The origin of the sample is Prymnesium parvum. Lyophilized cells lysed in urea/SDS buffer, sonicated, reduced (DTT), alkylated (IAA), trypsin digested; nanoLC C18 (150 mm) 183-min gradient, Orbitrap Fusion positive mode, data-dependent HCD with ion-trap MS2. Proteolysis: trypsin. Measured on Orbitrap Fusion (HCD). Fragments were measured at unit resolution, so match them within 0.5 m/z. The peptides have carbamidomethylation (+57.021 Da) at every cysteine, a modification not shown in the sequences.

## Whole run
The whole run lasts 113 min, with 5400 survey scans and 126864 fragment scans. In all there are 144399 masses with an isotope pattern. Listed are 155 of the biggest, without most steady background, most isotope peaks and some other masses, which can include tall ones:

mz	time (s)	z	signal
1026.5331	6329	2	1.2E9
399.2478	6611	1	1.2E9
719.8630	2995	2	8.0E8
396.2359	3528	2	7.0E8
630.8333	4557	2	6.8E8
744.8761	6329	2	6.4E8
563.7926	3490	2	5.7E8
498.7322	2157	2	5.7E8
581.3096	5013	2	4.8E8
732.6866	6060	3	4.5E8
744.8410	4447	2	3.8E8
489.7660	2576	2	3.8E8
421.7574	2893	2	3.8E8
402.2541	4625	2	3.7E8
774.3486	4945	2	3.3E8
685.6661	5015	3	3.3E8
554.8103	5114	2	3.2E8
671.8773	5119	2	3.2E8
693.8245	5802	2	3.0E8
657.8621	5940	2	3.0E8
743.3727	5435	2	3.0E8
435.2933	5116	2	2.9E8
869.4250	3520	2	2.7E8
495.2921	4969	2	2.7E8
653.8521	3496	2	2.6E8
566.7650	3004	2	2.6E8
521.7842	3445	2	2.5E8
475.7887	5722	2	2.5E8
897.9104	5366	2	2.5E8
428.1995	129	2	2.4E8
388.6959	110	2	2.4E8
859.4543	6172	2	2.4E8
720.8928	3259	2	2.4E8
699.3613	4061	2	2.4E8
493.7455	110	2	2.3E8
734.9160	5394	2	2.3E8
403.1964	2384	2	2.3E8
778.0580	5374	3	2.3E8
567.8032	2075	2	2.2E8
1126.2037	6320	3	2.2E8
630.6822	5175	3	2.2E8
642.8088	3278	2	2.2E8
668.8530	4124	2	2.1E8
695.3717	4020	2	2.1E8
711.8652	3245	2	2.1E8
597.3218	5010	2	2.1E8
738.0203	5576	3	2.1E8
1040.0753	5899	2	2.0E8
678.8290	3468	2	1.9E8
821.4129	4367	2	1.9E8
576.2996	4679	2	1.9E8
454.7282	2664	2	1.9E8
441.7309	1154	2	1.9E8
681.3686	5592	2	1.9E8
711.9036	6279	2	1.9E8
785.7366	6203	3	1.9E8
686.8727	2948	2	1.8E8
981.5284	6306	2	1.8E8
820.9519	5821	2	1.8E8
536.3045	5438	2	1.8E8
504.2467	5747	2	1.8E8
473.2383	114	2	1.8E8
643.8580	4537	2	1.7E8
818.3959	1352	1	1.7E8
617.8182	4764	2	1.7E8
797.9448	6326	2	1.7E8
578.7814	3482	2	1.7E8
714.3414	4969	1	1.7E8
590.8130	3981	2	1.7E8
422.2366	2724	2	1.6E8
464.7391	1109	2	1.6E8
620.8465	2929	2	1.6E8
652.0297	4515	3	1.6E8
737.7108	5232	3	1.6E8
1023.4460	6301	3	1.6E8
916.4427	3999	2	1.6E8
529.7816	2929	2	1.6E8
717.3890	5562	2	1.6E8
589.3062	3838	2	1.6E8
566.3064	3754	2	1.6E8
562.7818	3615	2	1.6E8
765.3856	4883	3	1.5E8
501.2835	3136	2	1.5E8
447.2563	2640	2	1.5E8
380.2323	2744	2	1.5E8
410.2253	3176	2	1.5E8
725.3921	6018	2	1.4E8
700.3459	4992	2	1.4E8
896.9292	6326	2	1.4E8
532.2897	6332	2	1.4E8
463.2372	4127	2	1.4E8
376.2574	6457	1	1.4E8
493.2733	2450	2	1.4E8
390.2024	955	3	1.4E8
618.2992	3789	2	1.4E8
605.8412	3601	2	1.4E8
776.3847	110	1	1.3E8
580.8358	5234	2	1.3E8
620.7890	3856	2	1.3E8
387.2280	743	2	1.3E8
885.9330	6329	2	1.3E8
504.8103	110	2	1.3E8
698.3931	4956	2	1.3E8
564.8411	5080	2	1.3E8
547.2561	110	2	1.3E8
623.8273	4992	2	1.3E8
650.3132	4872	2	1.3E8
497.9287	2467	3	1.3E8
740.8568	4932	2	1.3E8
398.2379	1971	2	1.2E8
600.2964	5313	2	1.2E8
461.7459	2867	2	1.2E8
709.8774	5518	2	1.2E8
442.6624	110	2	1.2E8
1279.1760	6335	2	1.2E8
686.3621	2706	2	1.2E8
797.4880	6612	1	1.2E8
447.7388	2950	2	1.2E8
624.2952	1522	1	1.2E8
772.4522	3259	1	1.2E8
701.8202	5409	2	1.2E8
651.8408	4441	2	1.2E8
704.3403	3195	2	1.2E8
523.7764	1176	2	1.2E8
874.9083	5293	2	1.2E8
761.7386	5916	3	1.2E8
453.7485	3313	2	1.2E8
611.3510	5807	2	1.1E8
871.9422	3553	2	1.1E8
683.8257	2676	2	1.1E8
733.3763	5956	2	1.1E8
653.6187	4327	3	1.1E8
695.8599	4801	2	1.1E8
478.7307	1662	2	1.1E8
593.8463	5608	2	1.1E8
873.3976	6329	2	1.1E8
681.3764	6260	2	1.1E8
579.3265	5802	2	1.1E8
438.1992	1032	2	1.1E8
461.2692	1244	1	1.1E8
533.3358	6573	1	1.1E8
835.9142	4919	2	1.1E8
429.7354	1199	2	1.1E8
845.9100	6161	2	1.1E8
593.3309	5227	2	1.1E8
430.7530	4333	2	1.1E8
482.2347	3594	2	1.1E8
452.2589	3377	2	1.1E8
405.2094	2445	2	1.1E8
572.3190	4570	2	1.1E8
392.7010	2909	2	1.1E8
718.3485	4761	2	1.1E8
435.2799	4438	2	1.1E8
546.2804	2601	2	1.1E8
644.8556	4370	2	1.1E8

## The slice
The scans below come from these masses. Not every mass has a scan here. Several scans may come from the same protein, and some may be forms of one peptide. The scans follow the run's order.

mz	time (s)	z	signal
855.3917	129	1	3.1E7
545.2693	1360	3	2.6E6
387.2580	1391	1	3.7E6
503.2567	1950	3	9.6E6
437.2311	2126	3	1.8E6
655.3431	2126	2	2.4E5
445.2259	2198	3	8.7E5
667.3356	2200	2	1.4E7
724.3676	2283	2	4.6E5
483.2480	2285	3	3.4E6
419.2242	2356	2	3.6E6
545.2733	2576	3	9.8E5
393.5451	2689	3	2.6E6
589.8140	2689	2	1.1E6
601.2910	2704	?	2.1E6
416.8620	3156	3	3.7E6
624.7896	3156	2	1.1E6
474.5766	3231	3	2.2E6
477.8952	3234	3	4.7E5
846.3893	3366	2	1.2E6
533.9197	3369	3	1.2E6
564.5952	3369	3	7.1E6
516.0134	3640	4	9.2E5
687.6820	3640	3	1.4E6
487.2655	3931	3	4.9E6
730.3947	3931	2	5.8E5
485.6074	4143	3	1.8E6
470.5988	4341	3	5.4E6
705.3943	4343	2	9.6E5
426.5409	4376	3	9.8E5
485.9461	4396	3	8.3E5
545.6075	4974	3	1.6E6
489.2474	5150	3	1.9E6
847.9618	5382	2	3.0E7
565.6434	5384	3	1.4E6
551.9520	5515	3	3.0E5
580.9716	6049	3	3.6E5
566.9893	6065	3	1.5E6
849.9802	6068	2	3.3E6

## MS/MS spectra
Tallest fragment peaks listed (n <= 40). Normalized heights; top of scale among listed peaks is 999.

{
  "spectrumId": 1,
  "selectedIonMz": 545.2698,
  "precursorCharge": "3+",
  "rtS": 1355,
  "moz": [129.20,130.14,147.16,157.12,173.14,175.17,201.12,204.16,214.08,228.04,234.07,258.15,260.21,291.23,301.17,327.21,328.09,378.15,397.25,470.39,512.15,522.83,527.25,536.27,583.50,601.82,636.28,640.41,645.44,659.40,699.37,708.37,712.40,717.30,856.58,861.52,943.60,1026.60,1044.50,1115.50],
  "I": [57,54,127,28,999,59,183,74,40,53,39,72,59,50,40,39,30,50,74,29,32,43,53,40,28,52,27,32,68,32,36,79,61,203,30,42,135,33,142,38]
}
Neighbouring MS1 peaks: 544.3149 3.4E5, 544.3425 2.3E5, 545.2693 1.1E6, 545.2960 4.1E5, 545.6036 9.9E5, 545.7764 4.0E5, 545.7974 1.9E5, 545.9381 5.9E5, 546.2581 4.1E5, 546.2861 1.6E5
Assignments: y(1) 147.16 | y(2) 260.21 | y(3) 397.25 | y(4) 512.15 | y(5) 640.41 | y(7) 856.58 | y(8) 943.60 | y(9) 1044.50 | y(9)++ 522.83 | y(10) 1115.50 | y(11)++ 601.82 | y(12)++ 645.44 | y(14)++ 717.30 | b(2) 201.12 | b(3) 258.15 | y(1)-H2O 129.20 | y(12)-H2O++ 636.28 | y(14)-H2O++ 708.37 | b(4)-H2O 327.21 | a(2) 173.14
Top hit: SLGSSSATSDTKDHLK, almost certain
Protein: Cytochrome b561 domain-containing protein (AB1Y20_010067, A0AB34K2Y7)

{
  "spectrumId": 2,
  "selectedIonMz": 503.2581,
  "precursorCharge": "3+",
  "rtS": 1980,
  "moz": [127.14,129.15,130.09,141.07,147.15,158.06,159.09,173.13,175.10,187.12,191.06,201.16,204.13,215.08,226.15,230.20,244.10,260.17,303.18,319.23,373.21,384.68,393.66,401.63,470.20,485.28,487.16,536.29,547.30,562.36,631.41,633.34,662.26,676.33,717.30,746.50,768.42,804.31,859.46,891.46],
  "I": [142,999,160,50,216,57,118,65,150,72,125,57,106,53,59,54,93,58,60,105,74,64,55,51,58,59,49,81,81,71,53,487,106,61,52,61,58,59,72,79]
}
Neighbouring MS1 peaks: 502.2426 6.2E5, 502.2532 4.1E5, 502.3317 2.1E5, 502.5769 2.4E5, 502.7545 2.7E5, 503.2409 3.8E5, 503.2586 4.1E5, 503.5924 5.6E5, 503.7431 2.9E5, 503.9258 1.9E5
Assignments: none made
Top hit: unidentified

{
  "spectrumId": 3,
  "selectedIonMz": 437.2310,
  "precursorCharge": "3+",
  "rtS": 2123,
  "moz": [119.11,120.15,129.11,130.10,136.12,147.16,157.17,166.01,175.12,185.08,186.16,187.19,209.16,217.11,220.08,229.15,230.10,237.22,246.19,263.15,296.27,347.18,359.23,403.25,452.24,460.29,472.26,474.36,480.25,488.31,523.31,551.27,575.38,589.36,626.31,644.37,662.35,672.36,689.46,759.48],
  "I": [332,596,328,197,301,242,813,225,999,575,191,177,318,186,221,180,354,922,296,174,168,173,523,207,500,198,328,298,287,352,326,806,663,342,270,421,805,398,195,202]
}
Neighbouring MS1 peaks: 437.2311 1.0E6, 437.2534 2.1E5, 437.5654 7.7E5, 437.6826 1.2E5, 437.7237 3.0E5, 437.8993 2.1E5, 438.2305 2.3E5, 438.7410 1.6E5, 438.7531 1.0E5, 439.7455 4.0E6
Assignments: y(1) 175.12 | y(2) 246.19 | y(3) 359.23 | y(4) 488.31 | y(5) 575.38 | y(6) 662.35 | y(7) 759.48 | b(2) 237.22 | b(2)++ 119.11 | b(5) 480.25 | b(6) 551.27 | y(2)-NH3 229.15 | a(2) 209.16
Top hit: VHVSGAPSSELAR, almost certain
Protein: Arginine biosynthesis bifunctional protein ArgJ, mitochondrial (AB1Y20_013120, A0AB34IKJ5)

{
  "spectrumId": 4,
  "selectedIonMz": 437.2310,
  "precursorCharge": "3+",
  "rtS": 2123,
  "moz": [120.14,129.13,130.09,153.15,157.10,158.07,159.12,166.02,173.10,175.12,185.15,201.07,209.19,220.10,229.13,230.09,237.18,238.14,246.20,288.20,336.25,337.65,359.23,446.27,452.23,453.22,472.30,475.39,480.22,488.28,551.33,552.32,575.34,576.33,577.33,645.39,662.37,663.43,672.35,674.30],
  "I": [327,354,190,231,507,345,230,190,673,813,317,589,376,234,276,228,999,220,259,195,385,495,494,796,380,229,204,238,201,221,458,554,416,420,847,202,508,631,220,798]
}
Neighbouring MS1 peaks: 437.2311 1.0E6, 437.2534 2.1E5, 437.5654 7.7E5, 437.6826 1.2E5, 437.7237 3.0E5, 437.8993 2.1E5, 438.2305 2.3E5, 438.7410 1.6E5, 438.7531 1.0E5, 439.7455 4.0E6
The same precursor as scan 3 and at about the same time. The peaks in common include that scan's b(5), b(6), y(1), y(2), y(3), y(4), y(5) and y(6).
Assignments: y(1) 175.12 | y(2) 246.20 | y(3) 359.23 | y(4) 488.28 | y(5) 575.34 | y(5)++ 288.20 | y(6) 662.37 | b(2) 237.18 | b(3) 336.25 | b(5) 480.22 | b(6) 551.33 | y(1)-H2O 157.10 | y(2)-NH3 229.13 | y(6)-NH3 645.39 | a(2) 209.19
Top hit: VHVSGAPSSELAR, almost certain
Protein: Arginine biosynthesis bifunctional protein ArgJ, mitochondrial (AB1Y20_013120, A0AB34IKJ5)

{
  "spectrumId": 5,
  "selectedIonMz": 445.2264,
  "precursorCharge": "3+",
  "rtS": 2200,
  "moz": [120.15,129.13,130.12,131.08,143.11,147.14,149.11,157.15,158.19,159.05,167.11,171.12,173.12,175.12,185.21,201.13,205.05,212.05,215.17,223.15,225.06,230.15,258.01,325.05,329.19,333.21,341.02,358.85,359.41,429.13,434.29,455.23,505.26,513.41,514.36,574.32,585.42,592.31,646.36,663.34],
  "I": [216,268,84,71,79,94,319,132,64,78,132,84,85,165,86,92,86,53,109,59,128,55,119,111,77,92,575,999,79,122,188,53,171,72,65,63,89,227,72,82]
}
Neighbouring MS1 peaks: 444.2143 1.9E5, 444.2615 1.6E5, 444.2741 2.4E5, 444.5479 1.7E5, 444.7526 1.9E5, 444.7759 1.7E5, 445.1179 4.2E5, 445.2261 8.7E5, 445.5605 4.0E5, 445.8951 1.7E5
Assignments: y(1) 175.12 | y(3) 333.21 | y(3)++ 167.11 | y(4) 434.29 | y(5) 505.26 | y(6) 592.31 | y(7) 663.34 | b(2) 129.13 | b(3) 258.01 | b(4) 329.19 | y(1)-H2O 157.15 | y(6)-H2O 574.32 | y(7)-NH3 646.36 | a(3) 230.15
Top hit: GAEAIGATASATSAR, almost certain
Protein: Mitochondrial-processing peptidase subunit alpha (AB1Y20_007074, A0AB34J273)

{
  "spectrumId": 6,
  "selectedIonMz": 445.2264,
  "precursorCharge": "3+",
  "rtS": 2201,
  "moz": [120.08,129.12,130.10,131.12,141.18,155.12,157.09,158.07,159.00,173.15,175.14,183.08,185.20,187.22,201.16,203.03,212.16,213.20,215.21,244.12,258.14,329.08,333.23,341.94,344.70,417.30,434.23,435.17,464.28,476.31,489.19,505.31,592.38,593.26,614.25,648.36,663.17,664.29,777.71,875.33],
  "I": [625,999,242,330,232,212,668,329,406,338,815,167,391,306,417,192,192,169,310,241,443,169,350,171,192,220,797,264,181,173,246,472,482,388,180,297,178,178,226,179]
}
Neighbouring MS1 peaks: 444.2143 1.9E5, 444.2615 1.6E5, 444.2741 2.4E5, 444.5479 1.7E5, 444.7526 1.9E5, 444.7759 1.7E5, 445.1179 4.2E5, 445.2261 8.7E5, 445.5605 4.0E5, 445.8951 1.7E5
Same precursor as scan 5 and at about the same time. Recurring here: scan 5's b(2), b(3), b(4), y(1), y(3), y(4), y(5) and y(6).
Assignments: y(1) 175.14 | y(3) 333.23 | y(4) 434.23 | y(5) 505.31 | y(6) 592.38 | b(2) 129.12 | b(3) 258.14 | b(4) 329.08 | y(1)-H2O 157.09 | y(4)-NH3 417.30 | y(4) isotope 435.17
Top hit: GAEAIGATASATSAR, almost certain
Protein: Mitochondrial-processing peptidase subunit alpha (AB1Y20_007074, A0AB34J273)

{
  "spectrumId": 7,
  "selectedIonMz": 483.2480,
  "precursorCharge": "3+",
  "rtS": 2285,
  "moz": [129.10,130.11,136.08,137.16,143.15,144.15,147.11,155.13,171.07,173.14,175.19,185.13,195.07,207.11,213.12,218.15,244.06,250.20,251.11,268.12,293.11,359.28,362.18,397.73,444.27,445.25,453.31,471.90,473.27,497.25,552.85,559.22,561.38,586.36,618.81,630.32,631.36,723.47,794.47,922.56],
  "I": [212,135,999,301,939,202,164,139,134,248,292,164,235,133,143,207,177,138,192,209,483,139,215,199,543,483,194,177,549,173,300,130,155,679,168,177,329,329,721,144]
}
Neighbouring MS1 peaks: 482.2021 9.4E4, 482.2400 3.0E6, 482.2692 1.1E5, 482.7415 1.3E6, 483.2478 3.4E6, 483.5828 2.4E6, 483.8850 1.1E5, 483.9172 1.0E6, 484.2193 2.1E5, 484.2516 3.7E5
Assignments: y(1) 175.19 | y(3) 359.28 | y(4) 473.27 | y(5) 586.36 | y(6) 723.47 | y(6)++ 362.18 | y(7) 794.47 | y(7)++ 397.73 | y(8) 922.56 | y(9)++ 497.25 | y(10)++ 561.38 | y(11)++ 618.81 | b(2)-NH3 195.07
Top hit: NPDQAQAHLNAIR, almost certain
Protein: Protein-tyrosine-phosphatase (AB1Y20_000411, A0AB34KAD0)

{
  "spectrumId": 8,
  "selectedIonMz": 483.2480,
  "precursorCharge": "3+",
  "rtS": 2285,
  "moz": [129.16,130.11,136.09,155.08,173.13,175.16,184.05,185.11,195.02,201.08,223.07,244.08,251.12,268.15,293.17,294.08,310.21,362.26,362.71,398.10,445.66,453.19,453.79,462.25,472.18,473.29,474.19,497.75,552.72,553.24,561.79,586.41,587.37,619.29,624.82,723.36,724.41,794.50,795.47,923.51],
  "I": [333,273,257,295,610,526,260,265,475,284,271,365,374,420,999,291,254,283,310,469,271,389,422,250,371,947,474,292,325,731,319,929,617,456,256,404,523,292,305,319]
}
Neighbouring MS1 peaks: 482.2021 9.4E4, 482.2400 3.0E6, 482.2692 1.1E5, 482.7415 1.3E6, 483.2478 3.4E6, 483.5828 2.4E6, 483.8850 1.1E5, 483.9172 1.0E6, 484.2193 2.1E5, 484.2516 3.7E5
The same precursor as scan 7 and at about the same time. Shared peaks include scan 7's y(4), y(5), y(6), y(7), y(7)++, y(9)++, y(10)++ and y(11)++.
Assignments: y(1) 175.16 | y(4) 473.29 | y(5) 586.41 | y(6) 723.36 | y(6)++ 362.71 | y(7) 794.50 | y(7)++ 398.10 | y(8)++ 462.25 | y(9)++ 497.75 | y(10)++ 561.79 | y(11)++ 619.29 | y(12)+++ 445.66 | b(3)-NH3 310.21 | a(2) 184.05
Top hit: NPDQAQAHLNAIR, almost certain
Protein: Protein-tyrosine-phosphatase (AB1Y20_000411, A0AB34KAD0)

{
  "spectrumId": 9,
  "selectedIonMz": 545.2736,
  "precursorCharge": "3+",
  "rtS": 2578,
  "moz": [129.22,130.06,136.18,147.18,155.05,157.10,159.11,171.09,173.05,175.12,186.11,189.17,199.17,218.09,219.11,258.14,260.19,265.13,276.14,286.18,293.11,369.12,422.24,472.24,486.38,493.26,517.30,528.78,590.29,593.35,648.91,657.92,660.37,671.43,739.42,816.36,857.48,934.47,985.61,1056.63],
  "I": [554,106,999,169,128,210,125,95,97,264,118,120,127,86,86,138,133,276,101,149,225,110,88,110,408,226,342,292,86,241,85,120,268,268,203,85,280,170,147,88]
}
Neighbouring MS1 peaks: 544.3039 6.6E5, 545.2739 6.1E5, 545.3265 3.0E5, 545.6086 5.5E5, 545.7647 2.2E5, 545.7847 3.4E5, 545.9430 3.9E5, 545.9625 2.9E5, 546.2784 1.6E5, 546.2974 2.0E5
Assignments: y(1) 175.12 | y(4) 486.38 | y(6) 671.43 | y(8) 857.48 | y(10) 985.61 | y(11) 1056.63 | y(11)++ 528.78 | y(12)++ 593.35 | y(13)++ 657.92 | y(14)++ 739.42 | b(2) 157.10 | y(13)-H2O++ 648.91 | b(9)-H2O 816.36 | a(2) 129.22 | y(10)++ or y(14)+++ 493.26 | imm. Y 136.18
Top hit: GVYEEAGAGEGKPTIR, almost certain
Protein: Flavin reductase like domain-containing protein (AB1Y20_000628, A0AB34KAY5)

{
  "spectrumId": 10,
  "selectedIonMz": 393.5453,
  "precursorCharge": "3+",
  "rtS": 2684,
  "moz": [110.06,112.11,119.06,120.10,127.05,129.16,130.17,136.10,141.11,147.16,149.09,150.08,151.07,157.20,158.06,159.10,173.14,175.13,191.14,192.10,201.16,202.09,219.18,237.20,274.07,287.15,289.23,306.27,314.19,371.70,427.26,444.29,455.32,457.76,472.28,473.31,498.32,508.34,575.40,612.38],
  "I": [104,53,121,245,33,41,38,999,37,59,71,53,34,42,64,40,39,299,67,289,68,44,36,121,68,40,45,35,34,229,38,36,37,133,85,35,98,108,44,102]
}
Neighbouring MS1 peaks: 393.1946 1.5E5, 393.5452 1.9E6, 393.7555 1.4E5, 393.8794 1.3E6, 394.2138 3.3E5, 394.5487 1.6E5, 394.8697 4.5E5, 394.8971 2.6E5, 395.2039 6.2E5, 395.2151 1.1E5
Assignments: y(1) 175.13 | y(3) 444.29 | y(6)++ 371.70 | y(8)++ 457.76 | y(9)++ 508.34 | y(4)-NH3 498.32 | y(5)-NH3 612.38 | a(2) 237.20 | imm. Y 136.10
Top hit: YTGDLNALRR, almost certain
Protein: Mitochondrial-processing peptidase subunit beta (AB1Y20_022992, A0AB34JEX8)

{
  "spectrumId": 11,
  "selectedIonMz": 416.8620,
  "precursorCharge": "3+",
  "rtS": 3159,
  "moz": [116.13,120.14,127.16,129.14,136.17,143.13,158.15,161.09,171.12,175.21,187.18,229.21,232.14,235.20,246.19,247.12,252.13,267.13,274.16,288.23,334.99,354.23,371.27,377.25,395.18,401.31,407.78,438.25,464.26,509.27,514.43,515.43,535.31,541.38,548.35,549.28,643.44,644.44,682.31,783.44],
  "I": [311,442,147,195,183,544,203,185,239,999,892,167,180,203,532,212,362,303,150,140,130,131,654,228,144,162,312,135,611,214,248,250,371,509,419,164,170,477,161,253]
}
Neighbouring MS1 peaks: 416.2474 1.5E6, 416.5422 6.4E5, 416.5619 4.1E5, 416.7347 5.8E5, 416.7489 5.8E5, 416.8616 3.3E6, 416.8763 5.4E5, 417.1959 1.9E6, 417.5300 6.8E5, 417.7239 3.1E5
Assignments: y(1) 175.21 | y(2) 246.19 | y(3) 377.25 | y(4) 464.26 | y(5) 535.31 | y(6) 682.31 | y(7) 783.44 | y(1)-NH3 158.15 | y(2)-NH3 229.21 | a(2) 187.18 | a(4) 438.25 | imm. F 120.14
Top hit: DVNHTFASMAR, almost certain
Protein: Alternative oxidase (AB1Y20_011788, A0AB34IJH2)

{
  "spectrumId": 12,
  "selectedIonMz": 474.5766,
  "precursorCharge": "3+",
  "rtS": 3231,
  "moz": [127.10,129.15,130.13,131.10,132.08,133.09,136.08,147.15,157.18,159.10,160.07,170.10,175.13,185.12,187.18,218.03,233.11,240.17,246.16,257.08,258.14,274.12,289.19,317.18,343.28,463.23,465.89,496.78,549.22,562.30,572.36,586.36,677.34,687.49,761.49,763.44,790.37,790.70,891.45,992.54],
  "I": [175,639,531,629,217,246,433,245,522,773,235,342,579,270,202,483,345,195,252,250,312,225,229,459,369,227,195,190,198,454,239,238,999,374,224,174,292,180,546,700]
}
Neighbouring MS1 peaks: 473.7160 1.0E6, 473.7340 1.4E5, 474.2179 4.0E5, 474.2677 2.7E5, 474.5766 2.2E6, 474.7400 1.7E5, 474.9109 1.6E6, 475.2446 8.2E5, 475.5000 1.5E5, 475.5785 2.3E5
Assignments: none made
Top hit: unassigned

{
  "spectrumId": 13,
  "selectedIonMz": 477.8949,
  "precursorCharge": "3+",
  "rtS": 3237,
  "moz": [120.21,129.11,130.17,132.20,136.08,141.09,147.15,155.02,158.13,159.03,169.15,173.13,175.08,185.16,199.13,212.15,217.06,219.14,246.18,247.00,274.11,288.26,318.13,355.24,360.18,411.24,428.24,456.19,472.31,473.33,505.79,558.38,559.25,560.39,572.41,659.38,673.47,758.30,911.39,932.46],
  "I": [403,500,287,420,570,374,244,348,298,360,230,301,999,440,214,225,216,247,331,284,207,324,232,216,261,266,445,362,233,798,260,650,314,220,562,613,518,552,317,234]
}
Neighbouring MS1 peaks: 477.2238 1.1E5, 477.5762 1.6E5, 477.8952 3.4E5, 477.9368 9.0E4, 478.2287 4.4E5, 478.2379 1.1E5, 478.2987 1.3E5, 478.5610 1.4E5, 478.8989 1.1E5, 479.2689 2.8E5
Assignments: y(1) 175.08 | y(3) 360.18 | y(4) 473.33 | y(5) 572.41 | y(6)++ 355.24 | y(8) 911.39 | y(8)++ 456.19 | y(9)++ 505.79 | y(11)++ 659.38 | y(1)-NH3 158.13 | imm. F 120.21
Top hit: NCFVDSHVIQGR, almost certain
Protein: Uncharacterized protein (AB1Y20_012737, A0AB34ILH2)

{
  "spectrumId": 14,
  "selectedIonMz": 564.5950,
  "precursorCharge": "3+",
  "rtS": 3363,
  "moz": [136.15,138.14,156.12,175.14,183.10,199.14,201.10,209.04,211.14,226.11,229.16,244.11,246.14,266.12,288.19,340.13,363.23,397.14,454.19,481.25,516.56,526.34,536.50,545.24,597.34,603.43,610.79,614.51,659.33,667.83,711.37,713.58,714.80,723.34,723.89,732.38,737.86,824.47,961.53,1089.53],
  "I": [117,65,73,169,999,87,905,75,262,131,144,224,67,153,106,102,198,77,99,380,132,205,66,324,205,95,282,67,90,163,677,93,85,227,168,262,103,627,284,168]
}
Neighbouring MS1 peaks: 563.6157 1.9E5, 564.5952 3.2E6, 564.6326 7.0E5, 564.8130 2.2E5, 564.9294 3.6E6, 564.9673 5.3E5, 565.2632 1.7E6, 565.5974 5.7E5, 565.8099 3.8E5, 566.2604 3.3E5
Assignments: y(1) 175.14 | y(3) 363.23 | y(4) 526.34 | y(5) 597.34 | y(6) 711.37 | y(7) 824.47 | y(8) 961.53 | y(8)++ 481.25 | y(10) 1089.53 | y(10)++ 545.24 | y(11)++ 610.79 | y(12)++ 667.83 | y(13)++ 732.38 | b(2) 229.16 | y(2)-H2O 244.11 | y(10)-H2O++ 536.50 | y(13)-H2O++ 723.34 | b(2)-H2O 211.14 | b(3)-H2O 340.13 | b(4)-H2O 454.19 | a(2) 201.10 | imm. Y 136.15
Top hit: EVENMGAHLNAYTSR, almost certain
Protein: Mitochondrial-processing peptidase subunit beta (AB1Y20_022992, A0AB34JEX8)

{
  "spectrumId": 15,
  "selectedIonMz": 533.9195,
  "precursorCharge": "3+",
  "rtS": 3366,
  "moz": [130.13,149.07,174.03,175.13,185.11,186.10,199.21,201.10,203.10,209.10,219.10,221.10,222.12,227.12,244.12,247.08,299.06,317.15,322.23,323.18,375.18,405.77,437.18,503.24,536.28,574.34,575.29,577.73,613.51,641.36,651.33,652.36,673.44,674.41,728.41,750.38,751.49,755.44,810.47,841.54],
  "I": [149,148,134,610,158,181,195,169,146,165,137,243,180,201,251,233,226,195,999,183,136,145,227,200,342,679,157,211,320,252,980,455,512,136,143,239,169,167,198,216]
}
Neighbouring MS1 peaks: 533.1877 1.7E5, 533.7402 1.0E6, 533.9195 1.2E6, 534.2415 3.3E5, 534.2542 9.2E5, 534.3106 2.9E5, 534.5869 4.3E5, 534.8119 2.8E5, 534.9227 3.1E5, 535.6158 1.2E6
Assignments: y(1) 175.13 | y(5) 503.24 | y(6) 574.34 | y(7) 673.44 | y(8) 810.47 | y(8)++ 405.77 | y(12)++ 577.73 | y(13)++ 613.51 | b(2) 247.08 | b(3) 375.18 | a(2) 219.10 | y(6) isotope 575.29 | y(7) isotope 674.41
Top hit: MDQASADAHVASALGR, almost certain
Protein: 3-hydroxyacyl-CoA dehydrogenase (AB1Y20_015011, A0AB34JVU8)

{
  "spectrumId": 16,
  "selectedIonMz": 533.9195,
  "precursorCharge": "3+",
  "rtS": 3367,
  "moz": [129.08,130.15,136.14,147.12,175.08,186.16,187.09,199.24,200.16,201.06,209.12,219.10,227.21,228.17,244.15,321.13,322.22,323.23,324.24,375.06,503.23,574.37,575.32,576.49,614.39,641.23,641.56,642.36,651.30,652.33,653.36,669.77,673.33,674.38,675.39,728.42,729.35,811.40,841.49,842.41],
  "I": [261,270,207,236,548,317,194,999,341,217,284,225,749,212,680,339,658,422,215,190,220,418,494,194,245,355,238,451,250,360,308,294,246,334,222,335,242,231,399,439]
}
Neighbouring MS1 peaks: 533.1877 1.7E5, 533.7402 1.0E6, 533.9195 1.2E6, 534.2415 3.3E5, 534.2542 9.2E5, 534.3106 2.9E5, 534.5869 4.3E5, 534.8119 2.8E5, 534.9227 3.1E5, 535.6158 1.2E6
The same precursor as scan 15 and at about the same time. Recurring here: that scan's b(3), y(1), y(5), y(6) and y(7).
Assignments: y(1) 175.08 | y(5) 503.23 | y(6) 574.37 | y(7) 673.33 | b(3) 375.06 | a(2) 219.10
Top hit: MDQASADAHVASALGR, highly likely
Protein: 3-hydroxyacyl-CoA dehydrogenase (AB1Y20_015011, A0AB34JVU8)

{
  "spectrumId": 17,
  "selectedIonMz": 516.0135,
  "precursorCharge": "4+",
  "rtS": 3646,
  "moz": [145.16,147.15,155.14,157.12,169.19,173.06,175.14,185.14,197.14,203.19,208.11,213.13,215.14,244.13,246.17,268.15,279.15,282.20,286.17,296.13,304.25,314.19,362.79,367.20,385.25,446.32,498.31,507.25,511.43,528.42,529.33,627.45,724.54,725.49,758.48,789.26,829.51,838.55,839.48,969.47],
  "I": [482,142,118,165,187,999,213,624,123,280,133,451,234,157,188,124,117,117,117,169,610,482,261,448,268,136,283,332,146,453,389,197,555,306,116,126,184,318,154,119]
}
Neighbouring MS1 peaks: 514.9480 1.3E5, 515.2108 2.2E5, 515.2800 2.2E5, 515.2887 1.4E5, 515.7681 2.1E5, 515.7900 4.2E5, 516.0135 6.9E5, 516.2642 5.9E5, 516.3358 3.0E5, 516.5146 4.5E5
Assignments: y(1) 147.15 | y(4) 528.42 | y(5) 627.45 | y(5)++ 314.19 | y(6) 724.54 | y(6)++ 362.79 | y(7) 838.55 | y(8) 969.47 | b(2) 173.06 | b(2)-H2O 155.14 | b(14)-H2O++ 758.48 | a(2) 145.16 | y(2) or b(5)++ 244.13 | y(6) isotope 725.49 | y(7) isotope 839.48
Top hit: ATEGKDVDYLMNPVQRPK, highly likely
Protein: Alternative oxidase (AB1Y20_011788, A0AB34IJH2)

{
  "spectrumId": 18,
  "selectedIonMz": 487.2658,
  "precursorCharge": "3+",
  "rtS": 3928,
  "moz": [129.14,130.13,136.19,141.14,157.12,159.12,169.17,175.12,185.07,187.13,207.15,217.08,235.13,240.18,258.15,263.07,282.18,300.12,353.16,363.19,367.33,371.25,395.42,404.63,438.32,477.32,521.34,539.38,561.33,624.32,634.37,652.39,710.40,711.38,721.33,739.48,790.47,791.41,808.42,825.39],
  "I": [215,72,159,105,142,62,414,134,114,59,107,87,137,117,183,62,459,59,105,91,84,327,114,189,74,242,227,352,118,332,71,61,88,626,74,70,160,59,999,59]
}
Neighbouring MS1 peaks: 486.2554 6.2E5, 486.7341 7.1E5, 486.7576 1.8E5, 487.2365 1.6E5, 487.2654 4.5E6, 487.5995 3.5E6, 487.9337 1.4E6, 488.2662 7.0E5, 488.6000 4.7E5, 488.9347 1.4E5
Assignments: y(1) 175.12 | y(3) 363.19 | y(4) 477.32 | y(5) 624.32 | y(6) 711.38 | y(7) 808.42 | y(7)++ 404.63 | b(2) 258.15 | b(5) 539.38 | b(6) 652.39 | y(1)-H2O 157.12 | b(2)-H2O 240.18 | b(5)-H2O 521.34
Top hit: EKPAIIPSFNTSR, almost certain
Protein: Uncharacterized protein (AB1Y20_018303, A0AB34JRV2)

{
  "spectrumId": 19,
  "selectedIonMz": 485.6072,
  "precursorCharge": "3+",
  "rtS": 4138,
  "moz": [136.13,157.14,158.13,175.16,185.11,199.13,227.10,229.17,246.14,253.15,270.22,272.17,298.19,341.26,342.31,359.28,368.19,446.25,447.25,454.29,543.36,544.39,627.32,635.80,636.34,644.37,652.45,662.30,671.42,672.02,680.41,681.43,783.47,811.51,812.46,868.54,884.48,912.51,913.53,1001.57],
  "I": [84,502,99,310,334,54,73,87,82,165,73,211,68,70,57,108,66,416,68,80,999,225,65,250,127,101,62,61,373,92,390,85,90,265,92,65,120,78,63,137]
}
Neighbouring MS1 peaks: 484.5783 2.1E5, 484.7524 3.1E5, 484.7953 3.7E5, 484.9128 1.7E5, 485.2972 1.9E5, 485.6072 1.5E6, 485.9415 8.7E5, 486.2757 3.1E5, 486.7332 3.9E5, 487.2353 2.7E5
Assignments: y(1) 175.16 | y(2) 246.14 | y(3) 359.28 | y(4) 446.25 | y(5) 543.36 | y(5)++ 272.17 | y(6) 644.37 | y(9) 1001.57 | y(11)++ 635.80 | y(12)++ 671.42 | b(2) 185.11 | b(3) 298.19 | b(4) 454.29 | b(6) 680.41 | b(7) 811.51 | b(8) 912.51 | y(2)-NH3 229.17 | a(3) 270.22 | a(7) 783.47 | a(8) 884.48 | a(2) or y(1)-H2O 157.14 | y(4) isotope 447.25 | y(5) isotope 544.39 | b(6) isotope 681.43 | b(7) isotope 812.46
Top hit: LALRPEMTPSLAR, almost certain
Protein: histidine--tRNA ligase (AB1Y20_022429, A0AB34JIT4)

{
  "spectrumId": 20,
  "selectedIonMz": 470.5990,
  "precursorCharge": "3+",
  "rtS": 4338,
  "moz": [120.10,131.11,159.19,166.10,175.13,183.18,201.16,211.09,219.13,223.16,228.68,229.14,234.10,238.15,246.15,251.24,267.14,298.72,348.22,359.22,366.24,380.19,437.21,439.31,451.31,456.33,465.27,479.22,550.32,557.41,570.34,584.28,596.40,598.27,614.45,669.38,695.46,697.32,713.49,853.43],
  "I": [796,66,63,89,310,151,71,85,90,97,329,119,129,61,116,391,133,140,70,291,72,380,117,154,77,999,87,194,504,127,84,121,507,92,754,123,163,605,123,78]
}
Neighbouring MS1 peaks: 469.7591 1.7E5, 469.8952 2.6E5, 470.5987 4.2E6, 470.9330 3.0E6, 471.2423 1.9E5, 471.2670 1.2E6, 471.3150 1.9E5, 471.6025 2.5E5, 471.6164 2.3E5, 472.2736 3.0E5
Assignments: y(1) 175.13 | y(2) 246.15 | y(3) 359.22 | y(4) 456.33 | y(4)++ 228.68 | y(5) 557.41 | y(6) 614.45 | y(7) 713.49 | b(2) 251.24 | b(3) 380.19 | b(4) 479.22 | b(5) 550.32 | b(6) 697.32 | b(8) 853.43 | y(4)-NH3 439.31 | y(6)-H2O++ 298.72 | y(7)-H2O 695.46 | y(7)-H2O++ 348.22 | a(2) 223.16 | a(4) 451.31 | imm. F 120.10
Top hit: LHEVAFVGTPLAR, almost certain
Protein: Mitochondrial-processing peptidase subunit beta (AB1Y20_022992, A0AB34JEX8)

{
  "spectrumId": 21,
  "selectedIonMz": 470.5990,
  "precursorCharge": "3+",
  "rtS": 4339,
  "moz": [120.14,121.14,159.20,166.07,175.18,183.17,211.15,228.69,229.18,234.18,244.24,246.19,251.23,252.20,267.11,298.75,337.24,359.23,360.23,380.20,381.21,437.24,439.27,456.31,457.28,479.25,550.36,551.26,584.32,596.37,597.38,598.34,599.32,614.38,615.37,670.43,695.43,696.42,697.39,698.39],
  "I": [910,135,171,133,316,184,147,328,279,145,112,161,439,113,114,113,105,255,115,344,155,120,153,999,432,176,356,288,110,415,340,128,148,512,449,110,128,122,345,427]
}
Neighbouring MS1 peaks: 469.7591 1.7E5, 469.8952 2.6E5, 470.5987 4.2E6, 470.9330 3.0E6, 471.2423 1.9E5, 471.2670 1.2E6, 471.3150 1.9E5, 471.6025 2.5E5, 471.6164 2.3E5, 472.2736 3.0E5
The same precursor as scan 20 and at about the same time. Recurring here: scan 20's b(5), b(6), y(1), y(2), y(3), y(4), y(4)++ and y(6).
Assignments: y(1) 175.18 | y(2) 246.19 | y(3) 359.23 | y(4) 456.31 | y(4)++ 228.69 | y(6) 614.38 | b(2) 251.23 | b(3) 380.20 | b(4) 479.25 | b(5) 550.36 | b(6) 697.39 | y(4)-NH3 439.27 | y(7)-H2O 695.43 | imm. F 120.14
Top hit: LHEVAFVGTPLAR, almost certain
Protein: Mitochondrial-processing peptidase subunit beta (AB1Y20_022992, A0AB34JEX8)

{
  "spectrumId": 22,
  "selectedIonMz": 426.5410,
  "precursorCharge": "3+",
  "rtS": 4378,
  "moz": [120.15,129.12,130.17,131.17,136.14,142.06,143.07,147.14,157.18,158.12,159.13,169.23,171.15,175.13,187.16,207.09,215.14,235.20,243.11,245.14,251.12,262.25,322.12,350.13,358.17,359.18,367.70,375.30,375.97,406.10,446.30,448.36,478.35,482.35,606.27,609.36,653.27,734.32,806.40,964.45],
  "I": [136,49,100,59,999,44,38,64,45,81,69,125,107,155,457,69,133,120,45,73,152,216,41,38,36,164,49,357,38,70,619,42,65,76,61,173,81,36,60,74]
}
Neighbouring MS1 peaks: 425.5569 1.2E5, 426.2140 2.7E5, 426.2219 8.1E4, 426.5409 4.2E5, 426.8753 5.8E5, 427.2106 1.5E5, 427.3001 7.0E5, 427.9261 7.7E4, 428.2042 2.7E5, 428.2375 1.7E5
Assignments: y(1) 147.14 | y(2) 262.25 | y(3) 359.18 | y(6) 806.40 | y(8) 964.45 | b(2) 215.14 | y(1)-H2O 129.12 | y(1)-NH3 130.17 | y(2)-NH3 245.14 | y(4)-H2O 478.35 | a(2) 187.16 | imm. F 120.15 | imm. Y 136.14
Top hit: VDVSAYFHPDK, almost certain
Protein: Uncharacterized protein (AB1Y20_012737, A0AB34ILH2)

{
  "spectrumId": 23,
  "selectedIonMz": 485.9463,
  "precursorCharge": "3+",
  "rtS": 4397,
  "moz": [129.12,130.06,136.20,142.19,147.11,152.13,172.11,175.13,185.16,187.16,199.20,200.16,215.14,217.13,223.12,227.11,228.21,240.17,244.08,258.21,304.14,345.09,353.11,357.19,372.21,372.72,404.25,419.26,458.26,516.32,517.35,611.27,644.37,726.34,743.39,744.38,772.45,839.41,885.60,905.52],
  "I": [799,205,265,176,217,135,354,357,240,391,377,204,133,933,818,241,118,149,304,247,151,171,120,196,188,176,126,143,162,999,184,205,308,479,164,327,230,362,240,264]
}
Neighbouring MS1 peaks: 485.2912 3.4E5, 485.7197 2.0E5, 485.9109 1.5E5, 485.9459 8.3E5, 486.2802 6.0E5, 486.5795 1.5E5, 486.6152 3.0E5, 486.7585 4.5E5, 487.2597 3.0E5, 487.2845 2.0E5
Assignments: y(1) 175.13 | y(3) 419.26 | y(4) 516.32 | y(5) 644.37 | y(6) 772.45 | y(6)+++ 258.21 | y(7) 885.60 | b(2) 215.14 | b(4) 458.26 | y(2)-H2O 304.14 | a(2) 187.16 | y(4) isotope 517.35
Top hit: LTDQLLQKPPFR, almost certain
Protein: TRAF3-interacting protein 1 (AB1Y20_009380, A0AB34K6D4)

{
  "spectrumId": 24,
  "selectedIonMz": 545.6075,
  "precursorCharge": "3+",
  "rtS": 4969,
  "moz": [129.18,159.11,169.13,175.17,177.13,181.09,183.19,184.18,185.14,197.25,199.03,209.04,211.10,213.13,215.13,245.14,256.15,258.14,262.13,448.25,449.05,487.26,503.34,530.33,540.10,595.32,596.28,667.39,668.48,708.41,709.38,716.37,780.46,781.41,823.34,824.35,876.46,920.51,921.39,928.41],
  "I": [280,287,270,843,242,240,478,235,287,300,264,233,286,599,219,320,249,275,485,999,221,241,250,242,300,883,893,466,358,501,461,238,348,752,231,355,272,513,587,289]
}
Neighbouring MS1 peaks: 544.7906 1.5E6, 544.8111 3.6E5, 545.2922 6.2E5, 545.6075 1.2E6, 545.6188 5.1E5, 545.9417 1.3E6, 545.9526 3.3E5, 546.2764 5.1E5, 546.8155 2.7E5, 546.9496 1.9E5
Assignments: y(1) 175.17 | y(2) 262.13 | y(3) 448.25 | y(4) 595.32 | y(5) 708.41 | y(6) 823.34 | y(7) 920.51 | b(2) 258.14 | b(5)-H2O 596.28 | imm. W 159.11 | y(3) isotope 449.05
Top hit: KEIDQTPDIFWSR, almost certain
Protein: Uncharacterized protein (AB1Y20_018303, A0AB34JRV2)

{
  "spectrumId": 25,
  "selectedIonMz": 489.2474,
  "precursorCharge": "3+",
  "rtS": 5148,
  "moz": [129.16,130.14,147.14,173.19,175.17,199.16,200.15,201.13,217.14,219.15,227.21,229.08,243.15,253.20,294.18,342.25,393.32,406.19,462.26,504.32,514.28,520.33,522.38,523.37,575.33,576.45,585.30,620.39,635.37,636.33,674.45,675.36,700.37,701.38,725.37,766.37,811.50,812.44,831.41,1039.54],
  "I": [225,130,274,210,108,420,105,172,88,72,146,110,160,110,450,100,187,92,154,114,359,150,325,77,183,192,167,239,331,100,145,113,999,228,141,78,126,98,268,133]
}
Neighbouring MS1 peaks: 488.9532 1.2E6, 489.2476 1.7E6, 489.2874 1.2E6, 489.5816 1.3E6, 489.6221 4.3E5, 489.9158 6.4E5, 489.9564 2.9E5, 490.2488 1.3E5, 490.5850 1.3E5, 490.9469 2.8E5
Assignments: y(1) 147.14 | y(2) 294.18 | y(3) 393.32 | y(4) 522.38 | y(5) 635.37 | y(6) 766.37 | b(4) 514.28 | b(5) 585.30 | b(6) 700.37 | b(7) 831.41 | y(1)-H2O 129.16 | y(4)-H2O 504.32 | b(2)-NH3 253.20 | y(4) isotope 523.37 | y(5) isotope 636.33 | b(6) isotope 701.38
Top hit: LREDADMLEVFK, almost certain
Protein: Alternative oxidase (AB1Y20_011788, A0AB34IJH2)

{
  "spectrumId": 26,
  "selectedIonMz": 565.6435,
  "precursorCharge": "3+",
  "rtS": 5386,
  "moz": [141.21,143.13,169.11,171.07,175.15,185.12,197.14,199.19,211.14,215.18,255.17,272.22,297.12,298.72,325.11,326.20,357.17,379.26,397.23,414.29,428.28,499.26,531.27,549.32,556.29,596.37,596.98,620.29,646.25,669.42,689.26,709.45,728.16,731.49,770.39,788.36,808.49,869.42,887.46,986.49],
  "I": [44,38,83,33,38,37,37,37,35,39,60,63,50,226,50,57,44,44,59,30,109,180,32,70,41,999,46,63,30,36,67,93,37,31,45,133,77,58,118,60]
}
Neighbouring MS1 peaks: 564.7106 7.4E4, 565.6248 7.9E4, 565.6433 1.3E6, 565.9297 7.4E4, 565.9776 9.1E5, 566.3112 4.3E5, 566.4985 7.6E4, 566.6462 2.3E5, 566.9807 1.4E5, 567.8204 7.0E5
Assignments: y(1) 175.15 | y(2) 272.22 | y(4) 428.28 | y(5) 499.26 | y(6) 596.37 | y(6)++ 298.72 | y(7) 709.45 | y(8) 808.49 | b(2) 143.13 | b(4) 357.17 | b(5) 414.29 | b(7) 689.26 | b(8) 788.36 | b(9) 887.46 | b(10) 986.49 | y(2)-NH3 255.17 | b(6)-H2O 556.29 | b(8)-H2O 770.39 | b(9)-H2O 869.42
Top hit: AALTGCDVVVIPAGVPR, almost certain
Protein: Malate dehydrogenase (AB1Y20_004285, A0AB34IXR5)

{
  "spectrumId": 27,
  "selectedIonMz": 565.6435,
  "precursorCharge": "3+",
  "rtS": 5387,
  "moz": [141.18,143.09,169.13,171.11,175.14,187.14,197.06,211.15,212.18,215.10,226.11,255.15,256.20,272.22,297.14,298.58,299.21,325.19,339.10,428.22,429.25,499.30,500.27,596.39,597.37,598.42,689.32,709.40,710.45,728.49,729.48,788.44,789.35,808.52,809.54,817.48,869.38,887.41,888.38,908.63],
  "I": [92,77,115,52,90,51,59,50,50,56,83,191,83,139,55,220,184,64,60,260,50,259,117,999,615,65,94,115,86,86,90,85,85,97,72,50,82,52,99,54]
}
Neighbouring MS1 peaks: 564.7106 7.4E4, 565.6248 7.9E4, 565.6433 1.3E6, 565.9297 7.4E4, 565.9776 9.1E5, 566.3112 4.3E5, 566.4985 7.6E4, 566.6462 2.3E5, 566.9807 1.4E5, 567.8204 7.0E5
The same precursor as scan 26 and at about the same time. Recurring here: scan 26's b(9), y(1), y(2), y(4), y(5), y(6), y(7) and y(8).
Assignments: y(1) 175.14 | y(2) 272.22 | y(4) 428.22 | y(5) 499.30 | y(6) 596.39 | y(7) 709.40 | y(8) 808.52 | b(2) 143.09 | b(7) 689.32 | b(8) 788.44 | b(9) 887.41 | y(2)-NH3 255.15 | y(4) isotope 429.25 | y(5) isotope 500.27
Top hit: AALTGCDVVVIPAGVPR, almost certain
Protein: Malate dehydrogenase (AB1Y20_004285, A0AB34IXR5)

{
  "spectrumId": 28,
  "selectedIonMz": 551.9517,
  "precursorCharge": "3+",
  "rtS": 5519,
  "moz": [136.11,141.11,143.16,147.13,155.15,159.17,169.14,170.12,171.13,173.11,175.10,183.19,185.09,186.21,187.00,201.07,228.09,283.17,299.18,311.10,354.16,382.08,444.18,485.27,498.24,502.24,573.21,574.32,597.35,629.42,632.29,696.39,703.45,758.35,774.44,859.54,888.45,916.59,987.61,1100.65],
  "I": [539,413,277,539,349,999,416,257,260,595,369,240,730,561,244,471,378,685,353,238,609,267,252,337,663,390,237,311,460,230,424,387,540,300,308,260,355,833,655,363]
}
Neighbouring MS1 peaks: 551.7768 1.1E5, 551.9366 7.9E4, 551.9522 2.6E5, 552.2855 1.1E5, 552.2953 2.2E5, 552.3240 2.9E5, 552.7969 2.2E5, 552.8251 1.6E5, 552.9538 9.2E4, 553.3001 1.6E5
Assignments: y(1) 175.10 | y(3) 498.24 | y(4) 597.35 | y(4)++ 299.18 | y(5) 696.39 | y(6) 859.54 | y(7) 916.59 | y(8) 987.61 | y(9) 1100.65 | b(2) 201.07 | b(2)-H2O 183.19 | a(2) 173.11 | imm. Y 136.11 | imm. W 159.17
Top hit: AEPANALAGYVVHWR, almost certain
Protein: Cytochrome b561 domain-containing protein (AB1Y20_010067, A0AB34K2Y7)

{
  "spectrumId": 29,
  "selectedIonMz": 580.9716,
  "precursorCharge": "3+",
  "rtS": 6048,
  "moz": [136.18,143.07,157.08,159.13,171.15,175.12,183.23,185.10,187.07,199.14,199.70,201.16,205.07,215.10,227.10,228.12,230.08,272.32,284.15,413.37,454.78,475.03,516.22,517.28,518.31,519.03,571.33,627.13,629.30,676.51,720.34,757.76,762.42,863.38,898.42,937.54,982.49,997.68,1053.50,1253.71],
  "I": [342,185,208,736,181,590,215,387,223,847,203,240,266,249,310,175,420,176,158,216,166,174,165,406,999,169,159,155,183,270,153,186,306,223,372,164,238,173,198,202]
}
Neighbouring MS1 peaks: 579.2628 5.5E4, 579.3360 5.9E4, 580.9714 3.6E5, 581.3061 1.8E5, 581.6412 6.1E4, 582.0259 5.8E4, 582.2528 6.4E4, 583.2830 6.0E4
Assignments: y(1) 175.12 | y(4) 518.31 | y(8) 982.49 | y(9) 1053.50 | y(11)++ 629.30 | y(14)++ 757.76 | b(2) 227.10 | y(1)-H2O 157.08 | a(2) 199.14
Top hit: ILSGLGFADHLVPMDR, highly likely
Protein: Uncharacterized protein (AB1Y20_019167, A0AB34JQK8)

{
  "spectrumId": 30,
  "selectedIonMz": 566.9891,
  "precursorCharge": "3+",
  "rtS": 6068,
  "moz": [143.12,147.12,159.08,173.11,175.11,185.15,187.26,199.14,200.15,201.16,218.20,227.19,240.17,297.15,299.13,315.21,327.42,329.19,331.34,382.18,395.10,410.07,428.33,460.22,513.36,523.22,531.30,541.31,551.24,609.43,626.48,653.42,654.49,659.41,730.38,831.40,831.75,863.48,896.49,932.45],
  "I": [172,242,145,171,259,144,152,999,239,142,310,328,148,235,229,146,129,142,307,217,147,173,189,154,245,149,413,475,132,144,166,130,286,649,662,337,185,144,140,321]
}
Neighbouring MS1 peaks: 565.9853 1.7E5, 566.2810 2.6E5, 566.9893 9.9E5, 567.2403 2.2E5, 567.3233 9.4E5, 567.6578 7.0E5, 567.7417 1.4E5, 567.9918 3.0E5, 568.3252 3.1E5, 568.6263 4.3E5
Assignments: y(1) 147.12 | y(2) 218.20 | y(3) 331.34 | y(4) 460.22 | y(5) 531.30 | y(6) 659.41 | y(7) 730.38 | y(8) 831.40 | y(9) 932.45 | b(2) 227.19 | b(5) 541.31 | b(6) 654.49 | a(2) 199.14 | y(5)-H2O or a(5) 513.36 | y(10)++ or b(5)-H2O 523.22
Top hit: LLEQGLITTAQAELAK, almost certain
Protein: Uncharacterized protein (AB1Y20_012737, A0AB34ILH2)

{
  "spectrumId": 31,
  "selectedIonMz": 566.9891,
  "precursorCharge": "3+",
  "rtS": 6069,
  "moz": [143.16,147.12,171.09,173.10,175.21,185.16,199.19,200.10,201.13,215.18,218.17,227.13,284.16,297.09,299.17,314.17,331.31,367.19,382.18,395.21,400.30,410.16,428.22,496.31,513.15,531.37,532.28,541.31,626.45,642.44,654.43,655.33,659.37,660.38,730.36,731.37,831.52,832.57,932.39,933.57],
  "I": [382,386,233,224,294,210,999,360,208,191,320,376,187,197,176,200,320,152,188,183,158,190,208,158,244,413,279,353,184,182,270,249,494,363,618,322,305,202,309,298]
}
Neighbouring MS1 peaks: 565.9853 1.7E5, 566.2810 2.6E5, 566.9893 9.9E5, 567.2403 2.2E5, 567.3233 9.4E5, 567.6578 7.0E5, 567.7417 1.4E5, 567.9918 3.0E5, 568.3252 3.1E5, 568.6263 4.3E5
Same precursor as scan 30 and at about the same time. Recurring here: scan 30's y(1), y(2), y(3), y(5), y(6), y(7), y(8) and y(9).
Assignments: y(1) 147.12 | y(2) 218.17 | y(3) 331.31 | y(5) 531.37 | y(6) 659.37 | y(7) 730.36 | y(8) 831.52 | y(9) 932.39 | b(2) 227.13 | b(5) 541.31 | b(6) 654.43 | y(3)-NH3 314.17 | y(6)-NH3 642.44 | a(2) 199.19 | y(7) isotope 731.37 | y(8) isotope 832.57
Top hit: LLEQGLITTAQAELAK, almost certain
Protein: Uncharacterized protein (AB1Y20_012737, A0AB34ILH2)

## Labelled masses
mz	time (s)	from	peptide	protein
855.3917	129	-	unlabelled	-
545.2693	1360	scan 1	SLGSSSATSDTKDHLK	Cytochrome b561 domain-containing protein (A0AB34K2Y7)
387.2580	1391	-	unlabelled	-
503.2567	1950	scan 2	unlabelled	-
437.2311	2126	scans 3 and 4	VHVSGAPSSELAR	Arginine biosynthesis bifunctional protein ArgJ, mitochondrial (A0AB34IKJ5)
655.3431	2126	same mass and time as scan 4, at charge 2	VHVSGAPSSELAR	Arginine biosynthesis bifunctional protein ArgJ, mitochondrial (A0AB34IKJ5)
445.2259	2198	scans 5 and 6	GAEAIGATASATSAR	Mitochondrial-processing peptidase subunit alpha (A0AB34J273)
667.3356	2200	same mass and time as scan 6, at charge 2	GAEAIGATASATSAR	Mitochondrial-processing peptidase subunit alpha (A0AB34J273)
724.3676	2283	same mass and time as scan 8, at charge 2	NPDQAQAHLNAIR	Protein-tyrosine-phosphatase (A0AB34KAD0)
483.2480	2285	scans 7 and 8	NPDQAQAHLNAIR	Protein-tyrosine-phosphatase (A0AB34KAD0)
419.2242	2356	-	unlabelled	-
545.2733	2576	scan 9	GVYEEAGAGEGKPTIR	Flavin reductase like domain-containing protein (A0AB34KAY5)
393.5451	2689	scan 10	YTGDLNALRR	Mitochondrial-processing peptidase subunit beta (A0AB34JEX8)
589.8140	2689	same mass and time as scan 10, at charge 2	YTGDLNALRR	Mitochondrial-processing peptidase subunit beta (A0AB34JEX8)
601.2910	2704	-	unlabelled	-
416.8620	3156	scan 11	DVNHTFASMAR	Alternative oxidase (A0AB34IJH2)
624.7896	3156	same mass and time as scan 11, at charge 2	DVNHTFASMAR	Alternative oxidase (A0AB34IJH2)
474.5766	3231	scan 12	unlabelled	-
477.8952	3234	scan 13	NCFVDSHVIQGR	Uncharacterized protein (A0AB34ILH2)
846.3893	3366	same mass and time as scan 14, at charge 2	EVENMGAHLNAYTSR	Mitochondrial-processing peptidase subunit beta (A0AB34JEX8)
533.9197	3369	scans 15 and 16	MDQASADAHVASALGR	3-hydroxyacyl-CoA dehydrogenase (A0AB34JVU8)
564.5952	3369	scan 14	EVENMGAHLNAYTSR	Mitochondrial-processing peptidase subunit beta (A0AB34JEX8)
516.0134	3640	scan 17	ATEGKDVDYLMNPVQRPK	Alternative oxidase (A0AB34IJH2)
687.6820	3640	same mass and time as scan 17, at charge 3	ATEGKDVDYLMNPVQRPK	Alternative oxidase (A0AB34IJH2)
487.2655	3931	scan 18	EKPAIIPSFNTSR	Uncharacterized protein (A0AB34JRV2)
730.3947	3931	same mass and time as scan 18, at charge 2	EKPAIIPSFNTSR	Uncharacterized protein (A0AB34JRV2)
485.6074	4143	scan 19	LALRPEMTPSLAR	histidine--tRNA ligase (A0AB34JIT4)
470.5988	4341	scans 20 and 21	LHEVAFVGTPLAR	Mitochondrial-processing peptidase subunit beta (A0AB34JEX8)
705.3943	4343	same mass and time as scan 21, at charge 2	LHEVAFVGTPLAR	Mitochondrial-processing peptidase subunit beta (A0AB34JEX8)
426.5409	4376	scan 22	VDVSAYFHPDK	Uncharacterized protein (A0AB34ILH2)
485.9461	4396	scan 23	LTDQLLQKPPFR	TRAF3-interacting protein 1 (A0AB34K6D4)
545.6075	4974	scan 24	KEIDQTPDIFWSR	Uncharacterized protein (A0AB34JRV2)
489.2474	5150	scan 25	LREDADMLEVFK	Alternative oxidase (A0AB34IJH2)
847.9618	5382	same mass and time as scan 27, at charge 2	AALTGCDVVVIPAGVPR	Malate dehydrogenase (A0AB34IXR5)
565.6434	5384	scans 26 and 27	AALTGCDVVVIPAGVPR	Malate dehydrogenase (A0AB34IXR5)
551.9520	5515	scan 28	AEPANALAGYVVHWR	Cytochrome b561 domain-containing protein (A0AB34K2Y7)
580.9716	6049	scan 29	ILSGLGFADHLVPMDR	Uncharacterized protein (A0AB34JQK8)
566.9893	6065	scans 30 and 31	LLEQGLITTAQAELAK	Uncharacterized protein (A0AB34ILH2)
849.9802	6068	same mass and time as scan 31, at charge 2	LLEQGLITTAQAELAK	Uncharacterized protein (A0AB34ILH2)

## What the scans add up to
- Scans 1 and 28: 2 peptides of Cytochrome b561 domain-containing protein (AB1Y20_010067, A0AB34K2Y7). These scans cover residues 202-216 and 930-945 of its 950 residues.
- Scans 10, 14, 20 and 21: 3 peptides of Mitochondrial-processing peptidase subunit beta (AB1Y20_022992, A0AB34JEX8). These scans cover residues 90-104, 165-177 and 446-455 of its 462 residues.
- Scans 11, 17 and 25: 3 peptides of Alternative oxidase (AB1Y20_011788, A0AB34IJH2). These scans cover residues 261-272, 283-293 and 318-335 of its 339 residues.
- Scans 13, 22, 30 and 31: 3 peptides of Uncharacterized protein (AB1Y20_012737, A0AB34ILH2). These scans cover residues 136-146, 1764-1775 and 5574-5589 of its 6388 residues.
- Scans 18 and 24: 2 peptides of Uncharacterized protein (AB1Y20_018303, A0AB34JRV2). These scans cover residues 53-65 and 76-88 of its 123 residues.